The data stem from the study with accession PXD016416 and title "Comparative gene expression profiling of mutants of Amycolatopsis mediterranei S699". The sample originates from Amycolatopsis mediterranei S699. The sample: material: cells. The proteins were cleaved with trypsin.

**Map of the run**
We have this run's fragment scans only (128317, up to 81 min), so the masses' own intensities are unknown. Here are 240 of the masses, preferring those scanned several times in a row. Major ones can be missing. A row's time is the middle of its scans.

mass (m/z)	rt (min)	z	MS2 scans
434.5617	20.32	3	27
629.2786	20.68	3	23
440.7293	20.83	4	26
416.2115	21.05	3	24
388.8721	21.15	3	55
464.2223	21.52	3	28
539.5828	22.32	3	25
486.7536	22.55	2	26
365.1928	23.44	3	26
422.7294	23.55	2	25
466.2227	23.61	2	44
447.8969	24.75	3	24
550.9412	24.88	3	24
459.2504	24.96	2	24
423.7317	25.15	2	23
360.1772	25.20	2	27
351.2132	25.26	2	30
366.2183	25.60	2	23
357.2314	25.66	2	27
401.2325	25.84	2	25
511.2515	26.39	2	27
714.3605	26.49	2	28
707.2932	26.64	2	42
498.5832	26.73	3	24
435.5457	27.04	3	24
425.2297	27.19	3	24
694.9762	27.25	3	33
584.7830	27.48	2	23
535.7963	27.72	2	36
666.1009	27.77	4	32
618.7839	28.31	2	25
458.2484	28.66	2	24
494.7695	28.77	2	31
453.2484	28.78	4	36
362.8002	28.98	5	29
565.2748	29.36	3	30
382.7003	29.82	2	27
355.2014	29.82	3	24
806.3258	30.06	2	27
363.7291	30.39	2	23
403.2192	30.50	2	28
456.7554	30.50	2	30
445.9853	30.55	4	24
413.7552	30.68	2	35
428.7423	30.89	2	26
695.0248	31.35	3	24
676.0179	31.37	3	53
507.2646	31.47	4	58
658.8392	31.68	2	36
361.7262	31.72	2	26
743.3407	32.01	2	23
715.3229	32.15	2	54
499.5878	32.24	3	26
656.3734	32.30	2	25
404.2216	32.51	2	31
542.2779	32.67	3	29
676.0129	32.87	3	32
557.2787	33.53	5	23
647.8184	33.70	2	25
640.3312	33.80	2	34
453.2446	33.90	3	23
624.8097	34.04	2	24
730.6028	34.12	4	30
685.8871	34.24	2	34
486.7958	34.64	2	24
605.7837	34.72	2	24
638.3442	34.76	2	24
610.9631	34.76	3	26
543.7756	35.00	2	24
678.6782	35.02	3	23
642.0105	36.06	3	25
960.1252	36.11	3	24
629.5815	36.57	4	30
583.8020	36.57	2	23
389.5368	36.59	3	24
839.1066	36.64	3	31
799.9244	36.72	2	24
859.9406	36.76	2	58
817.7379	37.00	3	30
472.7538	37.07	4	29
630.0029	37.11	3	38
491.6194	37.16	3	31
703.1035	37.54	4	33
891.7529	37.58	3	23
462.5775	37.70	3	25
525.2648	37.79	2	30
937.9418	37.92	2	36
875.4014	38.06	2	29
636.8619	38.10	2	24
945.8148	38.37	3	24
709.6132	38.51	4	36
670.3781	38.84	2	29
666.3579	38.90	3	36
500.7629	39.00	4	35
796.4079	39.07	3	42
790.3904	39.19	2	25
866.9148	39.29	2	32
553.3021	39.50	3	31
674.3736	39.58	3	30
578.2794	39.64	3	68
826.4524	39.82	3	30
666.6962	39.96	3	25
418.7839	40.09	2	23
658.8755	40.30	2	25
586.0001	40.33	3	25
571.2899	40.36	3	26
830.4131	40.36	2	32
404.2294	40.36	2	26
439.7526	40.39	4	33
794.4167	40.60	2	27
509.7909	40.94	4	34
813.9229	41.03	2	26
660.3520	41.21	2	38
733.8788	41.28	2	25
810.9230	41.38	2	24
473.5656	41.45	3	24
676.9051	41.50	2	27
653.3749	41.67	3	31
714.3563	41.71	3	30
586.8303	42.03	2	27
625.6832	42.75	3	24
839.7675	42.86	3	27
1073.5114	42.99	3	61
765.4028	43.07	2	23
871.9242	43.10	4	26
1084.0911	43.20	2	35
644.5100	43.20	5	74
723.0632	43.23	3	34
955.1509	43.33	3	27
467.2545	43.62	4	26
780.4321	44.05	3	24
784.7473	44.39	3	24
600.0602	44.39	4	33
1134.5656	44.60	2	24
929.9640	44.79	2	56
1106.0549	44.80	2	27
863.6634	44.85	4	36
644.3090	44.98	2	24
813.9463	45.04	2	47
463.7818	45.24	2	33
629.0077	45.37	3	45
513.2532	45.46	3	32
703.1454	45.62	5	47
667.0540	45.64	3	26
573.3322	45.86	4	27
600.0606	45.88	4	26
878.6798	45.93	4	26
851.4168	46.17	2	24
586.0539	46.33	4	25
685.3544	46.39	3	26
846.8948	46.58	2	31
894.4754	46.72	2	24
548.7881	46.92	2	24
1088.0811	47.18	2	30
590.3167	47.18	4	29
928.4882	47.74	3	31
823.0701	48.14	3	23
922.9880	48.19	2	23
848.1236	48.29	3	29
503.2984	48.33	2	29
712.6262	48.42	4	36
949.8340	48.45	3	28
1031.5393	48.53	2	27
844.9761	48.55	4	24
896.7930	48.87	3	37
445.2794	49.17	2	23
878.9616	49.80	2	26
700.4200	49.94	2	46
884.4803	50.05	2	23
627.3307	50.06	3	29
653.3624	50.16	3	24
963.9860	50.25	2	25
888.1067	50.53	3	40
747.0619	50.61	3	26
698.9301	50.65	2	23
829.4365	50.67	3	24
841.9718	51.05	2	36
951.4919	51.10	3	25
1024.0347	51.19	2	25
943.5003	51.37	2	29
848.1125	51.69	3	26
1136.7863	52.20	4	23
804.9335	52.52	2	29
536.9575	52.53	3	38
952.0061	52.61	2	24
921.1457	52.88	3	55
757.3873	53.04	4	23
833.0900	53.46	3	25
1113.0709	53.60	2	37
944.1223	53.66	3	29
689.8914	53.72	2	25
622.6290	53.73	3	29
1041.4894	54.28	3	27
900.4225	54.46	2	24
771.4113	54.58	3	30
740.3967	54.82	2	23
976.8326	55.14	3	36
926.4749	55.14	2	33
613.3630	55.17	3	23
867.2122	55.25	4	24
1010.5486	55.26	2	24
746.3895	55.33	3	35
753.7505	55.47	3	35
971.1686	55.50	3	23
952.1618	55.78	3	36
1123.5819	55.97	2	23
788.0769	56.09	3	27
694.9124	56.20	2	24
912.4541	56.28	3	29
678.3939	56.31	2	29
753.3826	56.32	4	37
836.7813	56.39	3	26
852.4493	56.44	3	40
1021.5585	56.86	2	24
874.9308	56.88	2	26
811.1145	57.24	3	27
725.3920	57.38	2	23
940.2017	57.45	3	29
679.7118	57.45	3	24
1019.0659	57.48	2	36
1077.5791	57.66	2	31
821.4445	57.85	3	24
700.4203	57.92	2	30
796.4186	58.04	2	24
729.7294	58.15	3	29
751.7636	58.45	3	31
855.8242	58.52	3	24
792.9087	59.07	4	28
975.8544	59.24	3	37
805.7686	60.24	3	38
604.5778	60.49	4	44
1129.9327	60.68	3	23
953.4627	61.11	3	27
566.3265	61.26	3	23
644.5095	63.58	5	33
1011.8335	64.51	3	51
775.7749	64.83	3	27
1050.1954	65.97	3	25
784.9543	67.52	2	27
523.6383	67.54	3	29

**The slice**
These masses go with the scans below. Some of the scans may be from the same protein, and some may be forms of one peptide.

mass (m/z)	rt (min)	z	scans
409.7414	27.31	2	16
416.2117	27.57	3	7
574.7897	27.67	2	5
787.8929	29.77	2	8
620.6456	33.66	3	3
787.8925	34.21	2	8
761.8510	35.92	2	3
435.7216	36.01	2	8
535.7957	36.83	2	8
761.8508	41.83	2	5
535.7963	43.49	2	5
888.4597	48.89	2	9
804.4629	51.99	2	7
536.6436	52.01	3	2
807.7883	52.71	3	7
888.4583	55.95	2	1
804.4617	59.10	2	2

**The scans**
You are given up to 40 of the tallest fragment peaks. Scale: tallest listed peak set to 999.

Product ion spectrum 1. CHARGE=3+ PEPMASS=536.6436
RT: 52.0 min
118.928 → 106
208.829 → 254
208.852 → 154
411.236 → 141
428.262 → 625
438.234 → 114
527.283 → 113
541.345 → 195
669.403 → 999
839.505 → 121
Peak identities: {"y4": 428.26, "y5": 541.35, "y7": 669.40, "y9": 839.51, "b6": 527.28, "y4-NH3": 411.24, "b5-H2O": 438.23}
Peptide call: ELAAAALEGIGAIPGVR
Estimated confidence: 90%
Runners-up: none found

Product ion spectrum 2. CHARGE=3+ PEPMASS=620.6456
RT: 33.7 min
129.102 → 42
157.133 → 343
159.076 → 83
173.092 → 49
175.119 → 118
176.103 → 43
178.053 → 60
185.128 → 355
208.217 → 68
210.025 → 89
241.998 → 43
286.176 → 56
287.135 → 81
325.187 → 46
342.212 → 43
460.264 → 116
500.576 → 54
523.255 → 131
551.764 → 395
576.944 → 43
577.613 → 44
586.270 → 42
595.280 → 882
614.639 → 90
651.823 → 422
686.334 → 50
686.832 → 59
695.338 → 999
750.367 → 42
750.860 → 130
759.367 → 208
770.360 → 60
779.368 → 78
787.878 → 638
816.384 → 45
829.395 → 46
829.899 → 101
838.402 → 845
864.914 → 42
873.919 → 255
Peak identities: {"y1": 175.12, "y3": 460.26, "y10²⁺": 523.26, "y11²⁺": 551.76, "y12²⁺": 595.28, "y13²⁺": 651.82, "y14²⁺": 695.34, "y15²⁺": 759.37, "y16²⁺": 787.88, "y17²⁺": 838.40, "y18²⁺": 873.92, "b2": 185.13, "b3": 286.18, "y2-NH3": 287.14, "y12-H2O²⁺": 586.27, "y14-H2O²⁺": 686.33, "y15-H2O²⁺": 750.37, "y15-NH3²⁺": 750.86, "y16-NH3²⁺": 779.37, "y17-H2O²⁺": 829.40, "y18-H2O²⁺": 864.91, "b4-H2O": 325.19, "a2": 157.13, "prec-H2O³⁺": 614.64, "int. TG": 159.08, "int. AT": 173.09, "y14-H2O²⁺ iso1": 686.83}
Peptide call: LATGQSLSGPSGAGTDRER
Estimated confidence: 99%
Runners-up: none found

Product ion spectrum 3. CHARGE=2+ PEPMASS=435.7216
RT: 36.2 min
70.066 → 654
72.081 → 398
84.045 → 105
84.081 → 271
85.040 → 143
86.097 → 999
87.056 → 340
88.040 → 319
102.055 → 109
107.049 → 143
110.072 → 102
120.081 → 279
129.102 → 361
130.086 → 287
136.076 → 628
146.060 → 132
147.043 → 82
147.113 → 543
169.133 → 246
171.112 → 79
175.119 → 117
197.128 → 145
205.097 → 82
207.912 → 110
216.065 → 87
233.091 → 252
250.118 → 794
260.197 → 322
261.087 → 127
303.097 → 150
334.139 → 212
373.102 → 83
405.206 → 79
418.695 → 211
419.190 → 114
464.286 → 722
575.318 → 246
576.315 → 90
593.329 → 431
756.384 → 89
Peak identities: {"y1": 147.11, "y2": 260.20, "y4": 464.29, "y5": 593.33, "y6": 756.38, "y1-H2O": 129.10, "y1-NH3": 130.09, "y5-H2O": 575.32, "b2-NH3": 261.09, "a1": 87.06, "a2": 250.12, "int. GF": 205.10, "int. EGF": 334.14, "immonium E-H2O": 84.05, "immonium K-NH3": 84.08, "immonium L/I": 86.10, "immonium E": 102.06, "immonium F": 120.08, "immonium Y": 136.08}
Peptide call: NYEGFLK
Estimated confidence: 99%
Runners-up: none found

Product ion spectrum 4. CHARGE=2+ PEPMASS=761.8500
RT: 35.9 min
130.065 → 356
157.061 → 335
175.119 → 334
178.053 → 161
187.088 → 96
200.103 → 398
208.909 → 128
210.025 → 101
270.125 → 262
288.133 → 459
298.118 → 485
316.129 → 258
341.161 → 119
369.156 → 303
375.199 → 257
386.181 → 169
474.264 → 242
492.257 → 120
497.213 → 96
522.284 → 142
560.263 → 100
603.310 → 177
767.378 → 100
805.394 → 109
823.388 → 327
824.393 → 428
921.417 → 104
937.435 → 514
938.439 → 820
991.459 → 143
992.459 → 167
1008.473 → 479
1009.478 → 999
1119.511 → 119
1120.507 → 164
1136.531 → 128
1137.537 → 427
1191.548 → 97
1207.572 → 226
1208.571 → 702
Peak identities: {"y1": 175.12, "y3": 375.20, "y4": 474.26, "y5": 603.31, "y7": 823.39, "y8": 937.44, "y9": 1008.47, "y10": 1136.53, "y11": 1207.57, "b2": 316.13, "y7-H2O": 805.39, "y9-NH3": 991.46, "y10-NH3": 1119.51, "y10-NH3²⁺": 560.26, "b2-H2O": 298.12, "b3-H2O": 369.16, "b4-H2O": 497.21, "a2": 288.13, "int. AQ": 200.10, "int. WAQ": 386.18, "y9-NH3 iso1": 992.46, "y10-NH3 iso1": 1120.51}
Peptide call: EWAQANGYEVAER
Estimated confidence: 99%
Runners-up: none found

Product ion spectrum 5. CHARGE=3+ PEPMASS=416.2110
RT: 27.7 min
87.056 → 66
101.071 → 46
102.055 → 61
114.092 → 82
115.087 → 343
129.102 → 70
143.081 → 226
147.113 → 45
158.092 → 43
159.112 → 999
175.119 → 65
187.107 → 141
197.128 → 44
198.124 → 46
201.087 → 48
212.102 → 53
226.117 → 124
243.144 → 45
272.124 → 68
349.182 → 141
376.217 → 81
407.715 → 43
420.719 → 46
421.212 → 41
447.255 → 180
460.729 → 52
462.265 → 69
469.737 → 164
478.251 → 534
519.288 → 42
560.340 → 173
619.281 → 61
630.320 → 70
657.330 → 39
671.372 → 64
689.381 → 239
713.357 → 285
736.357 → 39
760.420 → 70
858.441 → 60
Peak identities: none
Peptide call: no reliable match

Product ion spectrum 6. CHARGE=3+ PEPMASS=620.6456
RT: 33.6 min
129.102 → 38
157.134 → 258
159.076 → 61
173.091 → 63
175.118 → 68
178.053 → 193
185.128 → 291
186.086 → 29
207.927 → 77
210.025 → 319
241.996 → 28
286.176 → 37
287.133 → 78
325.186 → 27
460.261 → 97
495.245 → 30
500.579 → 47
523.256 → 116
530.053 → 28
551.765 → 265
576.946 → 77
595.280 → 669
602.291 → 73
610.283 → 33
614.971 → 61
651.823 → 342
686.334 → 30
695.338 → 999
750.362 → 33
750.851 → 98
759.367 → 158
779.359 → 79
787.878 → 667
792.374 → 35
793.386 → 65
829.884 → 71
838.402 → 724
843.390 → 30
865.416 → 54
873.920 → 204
Same precursor as scan 2 and at about the same time. The peaks in common include scan 2's y11²⁺, y12²⁺, y13²⁺, y14²⁺, y15²⁺, y16²⁺, y17²⁺ and y18²⁺.
Peak identities: {"y1": 175.12, "y3": 460.26, "y10²⁺": 523.26, "y11²⁺": 551.77, "y12²⁺": 595.28, "y13²⁺": 651.82, "y14²⁺": 695.34, "y15²⁺": 759.37, "y16²⁺": 787.88, "y17²⁺": 838.40, "y18²⁺": 873.92, "b2": 185.13, "b3": 286.18, "y2-NH3": 287.13, "y14-H2O²⁺": 686.33, "y15-H2O²⁺": 750.36, "y15-NH3²⁺": 750.85, "y16-NH3²⁺": 779.36, "y17-NH3²⁺": 829.88, "b4-H2O": 325.19, "a2": 157.13, "prec-NH3³⁺": 614.97, "int. TG": 159.08, "int. AT": 173.09, "int. GQ": 186.09}
Peptide call: LATGQSLSGPSGAGTDRER
Estimated confidence: 99%
Runners-up: none found

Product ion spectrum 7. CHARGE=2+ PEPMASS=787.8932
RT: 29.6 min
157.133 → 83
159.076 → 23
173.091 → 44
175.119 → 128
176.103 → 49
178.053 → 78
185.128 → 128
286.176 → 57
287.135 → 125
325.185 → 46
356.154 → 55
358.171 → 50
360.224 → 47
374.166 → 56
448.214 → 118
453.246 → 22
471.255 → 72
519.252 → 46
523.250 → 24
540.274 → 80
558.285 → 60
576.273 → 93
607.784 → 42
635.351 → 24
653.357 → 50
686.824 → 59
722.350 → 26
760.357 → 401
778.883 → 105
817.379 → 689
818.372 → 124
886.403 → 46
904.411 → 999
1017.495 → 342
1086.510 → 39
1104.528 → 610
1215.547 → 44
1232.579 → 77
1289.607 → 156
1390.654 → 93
Compared with scan 2, the neutral mass is about 285.14 Da lighter. Shared peaks include that scan's b2, b3 and y1.
Peak identities: {"y1": 175.12, "y4": 448.21, "y5": 519.25, "y6": 576.27, "y8": 760.36, "y9": 817.38, "y10": 904.41, "y11": 1017.50, "y12": 1104.53, "y13": 1232.58, "y14": 1289.61, "y15": 1390.65, "b2": 185.13, "b3": 286.18, "b5": 471.26, "b6": 558.29, "y3-NH3": 374.17, "y10-H2O": 886.40, "y12-H2O": 1086.51, "y15-H2O²⁺": 686.82, "y16-H2O²⁺": 722.35, "b4-H2O": 325.19, "b5-H2O": 453.25, "b6-H2O": 540.27, "b7-H2O": 653.36, "a2": 157.13, "prec-H2O²⁺": 778.88, "int. TG": 159.08, "int. AT": 173.09, "int. TGQ": 287.14, "int. ATGQ": 358.17}
Peptide call: LATGQSLSGPSGAGTDR
Estimated confidence: 99%
Runners-up: none found

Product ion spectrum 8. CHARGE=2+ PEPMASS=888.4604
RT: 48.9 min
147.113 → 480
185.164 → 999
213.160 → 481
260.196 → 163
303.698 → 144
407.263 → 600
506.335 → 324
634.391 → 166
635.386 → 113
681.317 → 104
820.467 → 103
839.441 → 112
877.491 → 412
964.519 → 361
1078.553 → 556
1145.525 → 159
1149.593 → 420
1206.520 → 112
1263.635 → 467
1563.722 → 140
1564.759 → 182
Peak identities: {"y1": 147.11, "y2": 260.20, "y3": 407.26, "y4": 506.34, "y5": 634.39, "y6": 820.47, "y7": 877.49, "y8": 964.52, "y9": 1078.55, "y10": 1149.59, "y11": 1263.64, "y14": 1563.72, "b2": 213.16, "b7-NH3": 681.32, "a2": 185.16}
Peptide call: LVGDQNANSGWQVFIK
Estimated confidence: 99%
Runners-up: none found

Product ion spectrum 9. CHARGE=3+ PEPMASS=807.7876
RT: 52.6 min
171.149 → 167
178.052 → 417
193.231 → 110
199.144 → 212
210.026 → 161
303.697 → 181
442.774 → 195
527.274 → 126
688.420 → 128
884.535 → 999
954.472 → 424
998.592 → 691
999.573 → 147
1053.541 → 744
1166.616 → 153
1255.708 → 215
Peak identities: {"y6": 688.42, "y8": 884.54, "y8²⁺": 442.77, "y9": 998.59, "y12": 1255.71, "b2": 199.14, "b9": 954.47, "b10": 1053.54, "b10²⁺": 527.27, "b11": 1166.62, "a2": 171.15}
Peptide call: VVAFAHQSNVLGTVNPVSLLVEK
Estimated confidence: 90%
Runners-up: none found

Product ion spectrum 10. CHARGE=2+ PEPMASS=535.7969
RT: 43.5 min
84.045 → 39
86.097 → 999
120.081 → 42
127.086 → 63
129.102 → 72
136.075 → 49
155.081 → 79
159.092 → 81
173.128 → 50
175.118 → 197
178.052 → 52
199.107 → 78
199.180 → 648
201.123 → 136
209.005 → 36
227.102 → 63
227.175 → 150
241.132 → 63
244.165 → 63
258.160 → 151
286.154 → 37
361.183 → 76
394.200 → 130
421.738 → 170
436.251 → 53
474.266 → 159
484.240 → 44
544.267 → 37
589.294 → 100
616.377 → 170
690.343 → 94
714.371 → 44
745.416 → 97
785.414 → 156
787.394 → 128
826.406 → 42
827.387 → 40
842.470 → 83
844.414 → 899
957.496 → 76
Peak identities: {"y1": 175.12, "y3": 361.18, "y4": 474.27, "y5": 589.29, "y6": 690.34, "y7": 787.39, "y7²⁺": 394.20, "y8": 844.41, "y9": 957.50, "b2": 227.18, "y8-H2O": 826.41, "y8-NH3": 827.39, "a2": 199.18, "int. GP-CO": 127.09, "int. GP": 155.08, "int. PT": 199.11, "immonium L/I": 86.10}
Peptide call: IIGPTDLADR
Estimated confidence: 99%
Runners-up: none found

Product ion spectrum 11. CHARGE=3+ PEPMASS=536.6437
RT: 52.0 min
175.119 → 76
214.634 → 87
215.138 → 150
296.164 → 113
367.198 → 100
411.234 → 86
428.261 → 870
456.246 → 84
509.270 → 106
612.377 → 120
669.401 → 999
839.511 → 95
The same precursor as scan 1 and at about the same time. Recurring here: that scan's y4, y7 and y9.
Peak identities: {"y1": 175.12, "y4": 428.26, "y4²⁺": 214.63, "y6": 612.38, "y7": 669.40, "y9": 839.51, "b5": 456.25, "y4-NH3": 411.23, "b3-H2O": 296.16, "b4-H2O": 367.20, "b6-H2O": 509.27, "a2": 215.14}
Peptide call: ELAAAALEGIGAIPGVR
Estimated confidence: 90%
Runners-up: none found

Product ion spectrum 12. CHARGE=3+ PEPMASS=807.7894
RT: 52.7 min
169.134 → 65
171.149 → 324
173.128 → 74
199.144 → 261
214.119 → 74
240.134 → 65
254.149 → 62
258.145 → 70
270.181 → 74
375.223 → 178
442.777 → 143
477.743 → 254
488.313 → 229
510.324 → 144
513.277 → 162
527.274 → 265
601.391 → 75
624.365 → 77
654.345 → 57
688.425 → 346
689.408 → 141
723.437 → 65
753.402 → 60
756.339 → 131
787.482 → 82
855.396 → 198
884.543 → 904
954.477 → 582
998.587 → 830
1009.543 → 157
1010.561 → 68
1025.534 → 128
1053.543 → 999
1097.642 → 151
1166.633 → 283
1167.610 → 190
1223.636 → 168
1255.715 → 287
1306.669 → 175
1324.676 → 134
The same precursor as scan 9 and at about the same time. Recurring here: scan 9's b10, b10²⁺, b11, y6, y8, y8²⁺, y9 and y12.
Peak identities: {"y3": 375.22, "y4": 488.31, "y5": 601.39, "y6": 688.43, "y7": 787.48, "y8": 884.54, "y8²⁺": 442.78, "y9": 998.59, "y10": 1097.64, "y12": 1255.72, "b2": 199.14, "b3": 270.18, "b7": 753.40, "b9": 954.48, "b9²⁺": 477.74, "b10": 1053.54, "b10²⁺": 527.27, "b11": 1166.63, "b12": 1223.64, "b13": 1324.68, "y2-H2O": 258.15, "b13-H2O": 1306.67, "b13-NH3²⁺": 654.35, "a2": 171.15, "int. NV": 214.12, "int. PVSLL": 510.32}
Peptide call: VVAFAHQSNVLGTVNPVSLLVEK
Estimated confidence: 99%
Runners-up: none found

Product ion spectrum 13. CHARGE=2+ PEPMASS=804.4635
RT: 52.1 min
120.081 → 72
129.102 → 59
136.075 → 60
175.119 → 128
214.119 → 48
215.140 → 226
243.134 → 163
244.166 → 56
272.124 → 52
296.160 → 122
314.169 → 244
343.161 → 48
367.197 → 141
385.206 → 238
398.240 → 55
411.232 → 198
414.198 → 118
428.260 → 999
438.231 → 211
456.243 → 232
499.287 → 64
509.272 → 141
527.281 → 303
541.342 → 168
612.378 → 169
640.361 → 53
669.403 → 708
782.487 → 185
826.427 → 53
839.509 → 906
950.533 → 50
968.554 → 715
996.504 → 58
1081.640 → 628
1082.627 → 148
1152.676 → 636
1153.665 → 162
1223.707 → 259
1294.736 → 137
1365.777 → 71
The same neutral mass as scan 11, at another charge and at about the same time. The peaks in common include scan 11's b5, y1, y4, y6, y7 and y9.
Peak identities: {"y1": 175.12, "y4": 428.26, "y5": 541.34, "y6": 612.38, "y7": 669.40, "y8": 782.49, "y9": 839.51, "y10": 968.55, "y11": 1081.64, "y12": 1152.68, "y13": 1223.71, "y14": 1294.74, "y15": 1365.78, "b2": 243.13, "b3": 314.17, "b4": 385.21, "b5": 456.24, "b6": 527.28, "b7": 640.36, "b9": 826.43, "y4-NH3": 411.23, "y10-H2O": 950.53, "b3-H2O": 296.16, "b4-H2O": 367.20, "b5-H2O": 438.23, "b6-H2O": 509.27, "a2": 215.14, "a6": 499.29, "int. AAA": 214.12}
Peptide call: ELAAAALEGIGAIPGVR
Estimated confidence: 99%
Runners-up: none found

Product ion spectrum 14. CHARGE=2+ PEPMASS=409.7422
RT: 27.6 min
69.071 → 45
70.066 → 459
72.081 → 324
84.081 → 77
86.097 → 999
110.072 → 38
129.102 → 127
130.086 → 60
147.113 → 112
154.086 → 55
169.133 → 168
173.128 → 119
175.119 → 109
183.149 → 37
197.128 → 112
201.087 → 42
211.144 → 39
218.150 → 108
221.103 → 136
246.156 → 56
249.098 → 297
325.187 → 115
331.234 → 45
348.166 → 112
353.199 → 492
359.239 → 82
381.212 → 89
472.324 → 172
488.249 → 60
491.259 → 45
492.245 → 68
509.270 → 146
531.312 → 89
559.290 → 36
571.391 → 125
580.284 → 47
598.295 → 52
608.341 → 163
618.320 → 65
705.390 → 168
Peak identities: {"y1": 147.11, "y2": 218.15, "y3": 381.21, "y4": 509.27, "y5": 608.34, "y6": 705.39, "y6²⁺": 353.20, "b2": 211.14, "y1-H2O": 129.10, "y1-NH3": 130.09, "y4-H2O": 491.26, "y4-NH3": 492.25, "a2": 183.15, "int. PV-CO": 169.13, "int. PV": 197.13, "int. PVQ": 325.19, "int. PVQY": 488.25, "int. PVQYA": 559.29, "immonium P": 70.07, "immonium V": 72.08, "immonium K-NH3": 84.08, "immonium L/I": 86.10}
Peptide call: IPVQYAK
Estimated confidence: 99%
Runners-up: none found

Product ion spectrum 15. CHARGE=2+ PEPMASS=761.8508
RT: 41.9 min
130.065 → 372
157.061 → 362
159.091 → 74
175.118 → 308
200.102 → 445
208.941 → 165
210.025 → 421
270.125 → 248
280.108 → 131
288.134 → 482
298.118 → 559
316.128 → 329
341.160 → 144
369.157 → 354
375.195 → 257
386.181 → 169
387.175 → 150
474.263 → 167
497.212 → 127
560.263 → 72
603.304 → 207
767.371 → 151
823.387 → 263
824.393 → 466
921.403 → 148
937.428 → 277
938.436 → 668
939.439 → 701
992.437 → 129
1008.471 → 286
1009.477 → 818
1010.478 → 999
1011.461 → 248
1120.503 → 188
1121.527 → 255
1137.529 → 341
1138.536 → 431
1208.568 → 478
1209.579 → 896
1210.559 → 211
Same precursor as scan 4, but 6 min later. The peaks in common include that scan's b2, y1, y3, y4, y5, y7, y8 and y9.
Peak identities: {"y1": 175.12, "y3": 375.20, "y4": 474.26, "y5": 603.30, "y7": 823.39, "y8": 937.43, "y9": 1008.47, "b2": 316.13, "b2-H2O": 298.12, "b3-H2O": 369.16, "b4-H2O": 497.21, "a2": 288.13, "int. WAQ": 386.18, "immonium W": 159.09}
Peptide call: EWAQANGYEVAER
Estimated confidence: 99%
Runners-up: none found

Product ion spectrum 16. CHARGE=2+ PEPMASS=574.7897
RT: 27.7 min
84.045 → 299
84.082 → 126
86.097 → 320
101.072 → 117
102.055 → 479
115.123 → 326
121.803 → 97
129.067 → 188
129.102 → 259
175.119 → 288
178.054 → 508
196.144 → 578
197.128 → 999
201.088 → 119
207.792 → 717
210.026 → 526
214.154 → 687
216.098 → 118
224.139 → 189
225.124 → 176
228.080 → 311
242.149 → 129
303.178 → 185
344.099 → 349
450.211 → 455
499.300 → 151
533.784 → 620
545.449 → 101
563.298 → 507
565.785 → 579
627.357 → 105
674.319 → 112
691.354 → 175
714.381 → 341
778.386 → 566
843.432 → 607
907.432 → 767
Peak identities: {"y1": 175.12, "y2": 303.18, "y3": 450.21, "y4": 563.30, "y5": 691.35, "y6": 778.39, "y7": 907.43, "b2": 242.15, "y4-CH4SO": 499.30, "y5-CH4SO": 627.36, "y5-NH3": 674.32, "y7-CH4SO": 843.43, "b2-H2O": 224.14, "b2-NH3": 225.12, "a1": 101.07, "a2": 214.15, "prec-H2O²⁺": 565.79, "immonium E-H2O": 84.05, "immonium L/I": 86.10, "immonium E": 102.06}
Peptide call: QIESQLM[+15.9949]QR
Estimated confidence: 99%
Runners-up: none found

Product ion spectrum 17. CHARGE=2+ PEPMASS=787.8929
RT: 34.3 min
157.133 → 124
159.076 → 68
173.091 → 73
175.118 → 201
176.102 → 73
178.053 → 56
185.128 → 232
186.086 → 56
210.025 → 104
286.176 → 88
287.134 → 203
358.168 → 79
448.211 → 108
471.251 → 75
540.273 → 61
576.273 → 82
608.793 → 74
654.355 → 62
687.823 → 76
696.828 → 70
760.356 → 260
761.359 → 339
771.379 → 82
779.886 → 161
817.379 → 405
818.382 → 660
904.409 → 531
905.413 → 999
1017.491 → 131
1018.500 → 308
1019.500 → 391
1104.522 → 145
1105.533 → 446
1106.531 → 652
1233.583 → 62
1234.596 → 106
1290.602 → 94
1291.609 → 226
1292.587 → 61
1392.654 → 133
Same precursor as scan 7, but 5 min later. Recurring here: that scan's y1, y4, y6, y8, y9, y10, y11 and y12.
Peak identities: {"y1": 175.12, "y4": 448.21, "y6": 576.27, "y8": 760.36, "y9": 817.38, "y10": 904.41, "y11": 1017.49, "y12": 1104.52, "b2": 185.13, "b3": 286.18, "b5": 471.25, "b6-H2O": 540.27, "a2": 157.13, "int. GAG": 186.09, "int. TGQ": 287.13, "int. ATGQ": 358.17}
Peptide call: LATGQSLSGPSGAGTDR
Estimated confidence: 99%
Runners-up: none found

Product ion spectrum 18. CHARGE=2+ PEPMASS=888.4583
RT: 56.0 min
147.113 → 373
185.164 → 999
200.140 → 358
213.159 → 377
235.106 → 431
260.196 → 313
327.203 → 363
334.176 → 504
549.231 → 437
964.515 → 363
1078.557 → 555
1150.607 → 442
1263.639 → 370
Same precursor as scan 8, but 7 min later. Recurring here: scan 8's b2, y1, y2, y8, y9 and y11.
Peak identities: {"y1": 147.11, "y2": 260.20, "y8": 964.52, "y9": 1078.56, "y11": 1263.64, "b2": 213.16, "a2": 185.16}
Peptide call: LVGDQNANSGWQVFIK
Estimated confidence: 90%
Runners-up: none found

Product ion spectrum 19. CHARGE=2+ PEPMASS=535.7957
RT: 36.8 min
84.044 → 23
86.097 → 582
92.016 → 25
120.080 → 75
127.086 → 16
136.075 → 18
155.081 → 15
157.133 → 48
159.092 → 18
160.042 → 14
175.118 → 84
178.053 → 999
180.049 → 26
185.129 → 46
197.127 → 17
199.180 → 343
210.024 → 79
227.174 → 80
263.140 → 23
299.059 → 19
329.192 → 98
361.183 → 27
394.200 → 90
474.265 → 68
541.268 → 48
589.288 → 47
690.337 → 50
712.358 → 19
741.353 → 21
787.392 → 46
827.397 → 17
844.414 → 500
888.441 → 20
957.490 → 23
Same precursor as scan 10, but 7 min earlier. Shared peaks include scan 10's y3, y4, y5, y6, y7, y7²⁺, y8 and y9.
Peak identities: {"y1": 175.12, "y3": 361.18, "y4": 474.27, "y5": 589.29, "y6": 690.34, "y7": 787.39, "y7²⁺": 394.20, "y8": 844.41, "y9": 957.49, "b2": 227.17, "y8-NH3": 827.40, "a2": 199.18, "int. GP-CO": 127.09, "int. GP": 155.08, "int. LA-CO": 157.13, "int. LA": 185.13, "immonium L/I": 86.10}
Peptide call: IIGPTDLADR
Estimated confidence: 99%
Runners-up: none found

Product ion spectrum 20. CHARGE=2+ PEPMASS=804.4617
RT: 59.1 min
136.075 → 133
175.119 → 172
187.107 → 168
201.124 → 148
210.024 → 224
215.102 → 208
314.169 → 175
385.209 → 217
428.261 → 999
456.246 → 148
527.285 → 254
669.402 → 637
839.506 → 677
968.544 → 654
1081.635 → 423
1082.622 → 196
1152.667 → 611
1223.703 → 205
Same neutral mass as scan 1, at another charge, but 7 min later. Recurring here: that scan's b6, y4, y7 and y9.
Peak identities: {"y1": 175.12, "y4": 428.26, "y7": 669.40, "y9": 839.51, "y10": 968.54, "y11": 1081.64, "y12": 1152.67, "y13": 1223.70, "b3": 314.17, "b4": 385.21, "b5": 456.25, "b6": 527.29}
Peptide call: ELAAAALEGIGAIPGVR
Estimated confidence: 99%
Runners-up: none found

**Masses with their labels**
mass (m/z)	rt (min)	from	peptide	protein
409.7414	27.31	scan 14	IPVQYAK	secY
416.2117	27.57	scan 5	unknown	-
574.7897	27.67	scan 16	QIESQLM[+15.9949]QR	secY
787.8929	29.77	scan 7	LATGQSLSGPSGAGTDR	Lysyl tRNA synthetase-like protein (A0A9R0NYV1)
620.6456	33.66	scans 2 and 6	LATGQSLSGPSGAGTDRER	Lysyl tRNA synthetase-like protein (A0A9R0NYV1)
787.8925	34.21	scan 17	LATGQSLSGPSGAGTDR	Lysyl tRNA synthetase-like protein (A0A9R0NYV1)
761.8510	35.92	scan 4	EWAQANGYEVAER	Lysyl tRNA synthetase-like protein (A0A9R0NYV1)
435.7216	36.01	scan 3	NYEGFLK	secY
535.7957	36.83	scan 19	IIGPTDLADR	Cysteine desulfurase (A0A9R0NVE9)
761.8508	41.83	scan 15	EWAQANGYEVAER	Lysyl tRNA synthetase-like protein (A0A9R0NYV1)
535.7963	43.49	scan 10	IIGPTDLADR	Cysteine desulfurase (A0A9R0NVE9)
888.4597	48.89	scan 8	LVGDQNANSGWQVFIK	secY
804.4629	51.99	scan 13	ELAAAALEGIGAIPGVR	Cysteine desulfurase (A0A9R0NVE9)
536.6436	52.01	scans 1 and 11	ELAAAALEGIGAIPGVR	Cysteine desulfurase (A0A9R0NVE9)
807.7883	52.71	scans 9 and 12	VVAFAHQSNVLGTVNPVSLLVEK	Cysteine desulfurase (A0A9R0NVE9)
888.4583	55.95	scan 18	LVGDQNANSGWQVFIK	secY
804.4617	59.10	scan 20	ELAAAALEGIGAIPGVR	Cysteine desulfurase (A0A9R0NVE9)

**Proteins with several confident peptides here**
- Scans 1, 9, 10, 11, 12, 13, 19 and 20: 3 peptides of Cysteine desulfurase (RAM_14395, A0A9R0NVE9). These scans cover residues 185-207 and 325-351 of its 429 residues.
- Scans 2, 4, 6, 7, 15 and 17: 3 peptides of Lysyl tRNA synthetase-like protein (RAM_23245, A0A9R0NYV1). These scans cover residues 64-82 and 88-100 of its 136 residues.
- Scans 3, 8, 14, 16 and 18: 4 peptides of Protein translocase subunit SecY (secY, A0A9R0U649). These scans cover residues 239-245, 288-303 and 420-435 of its 435 residues.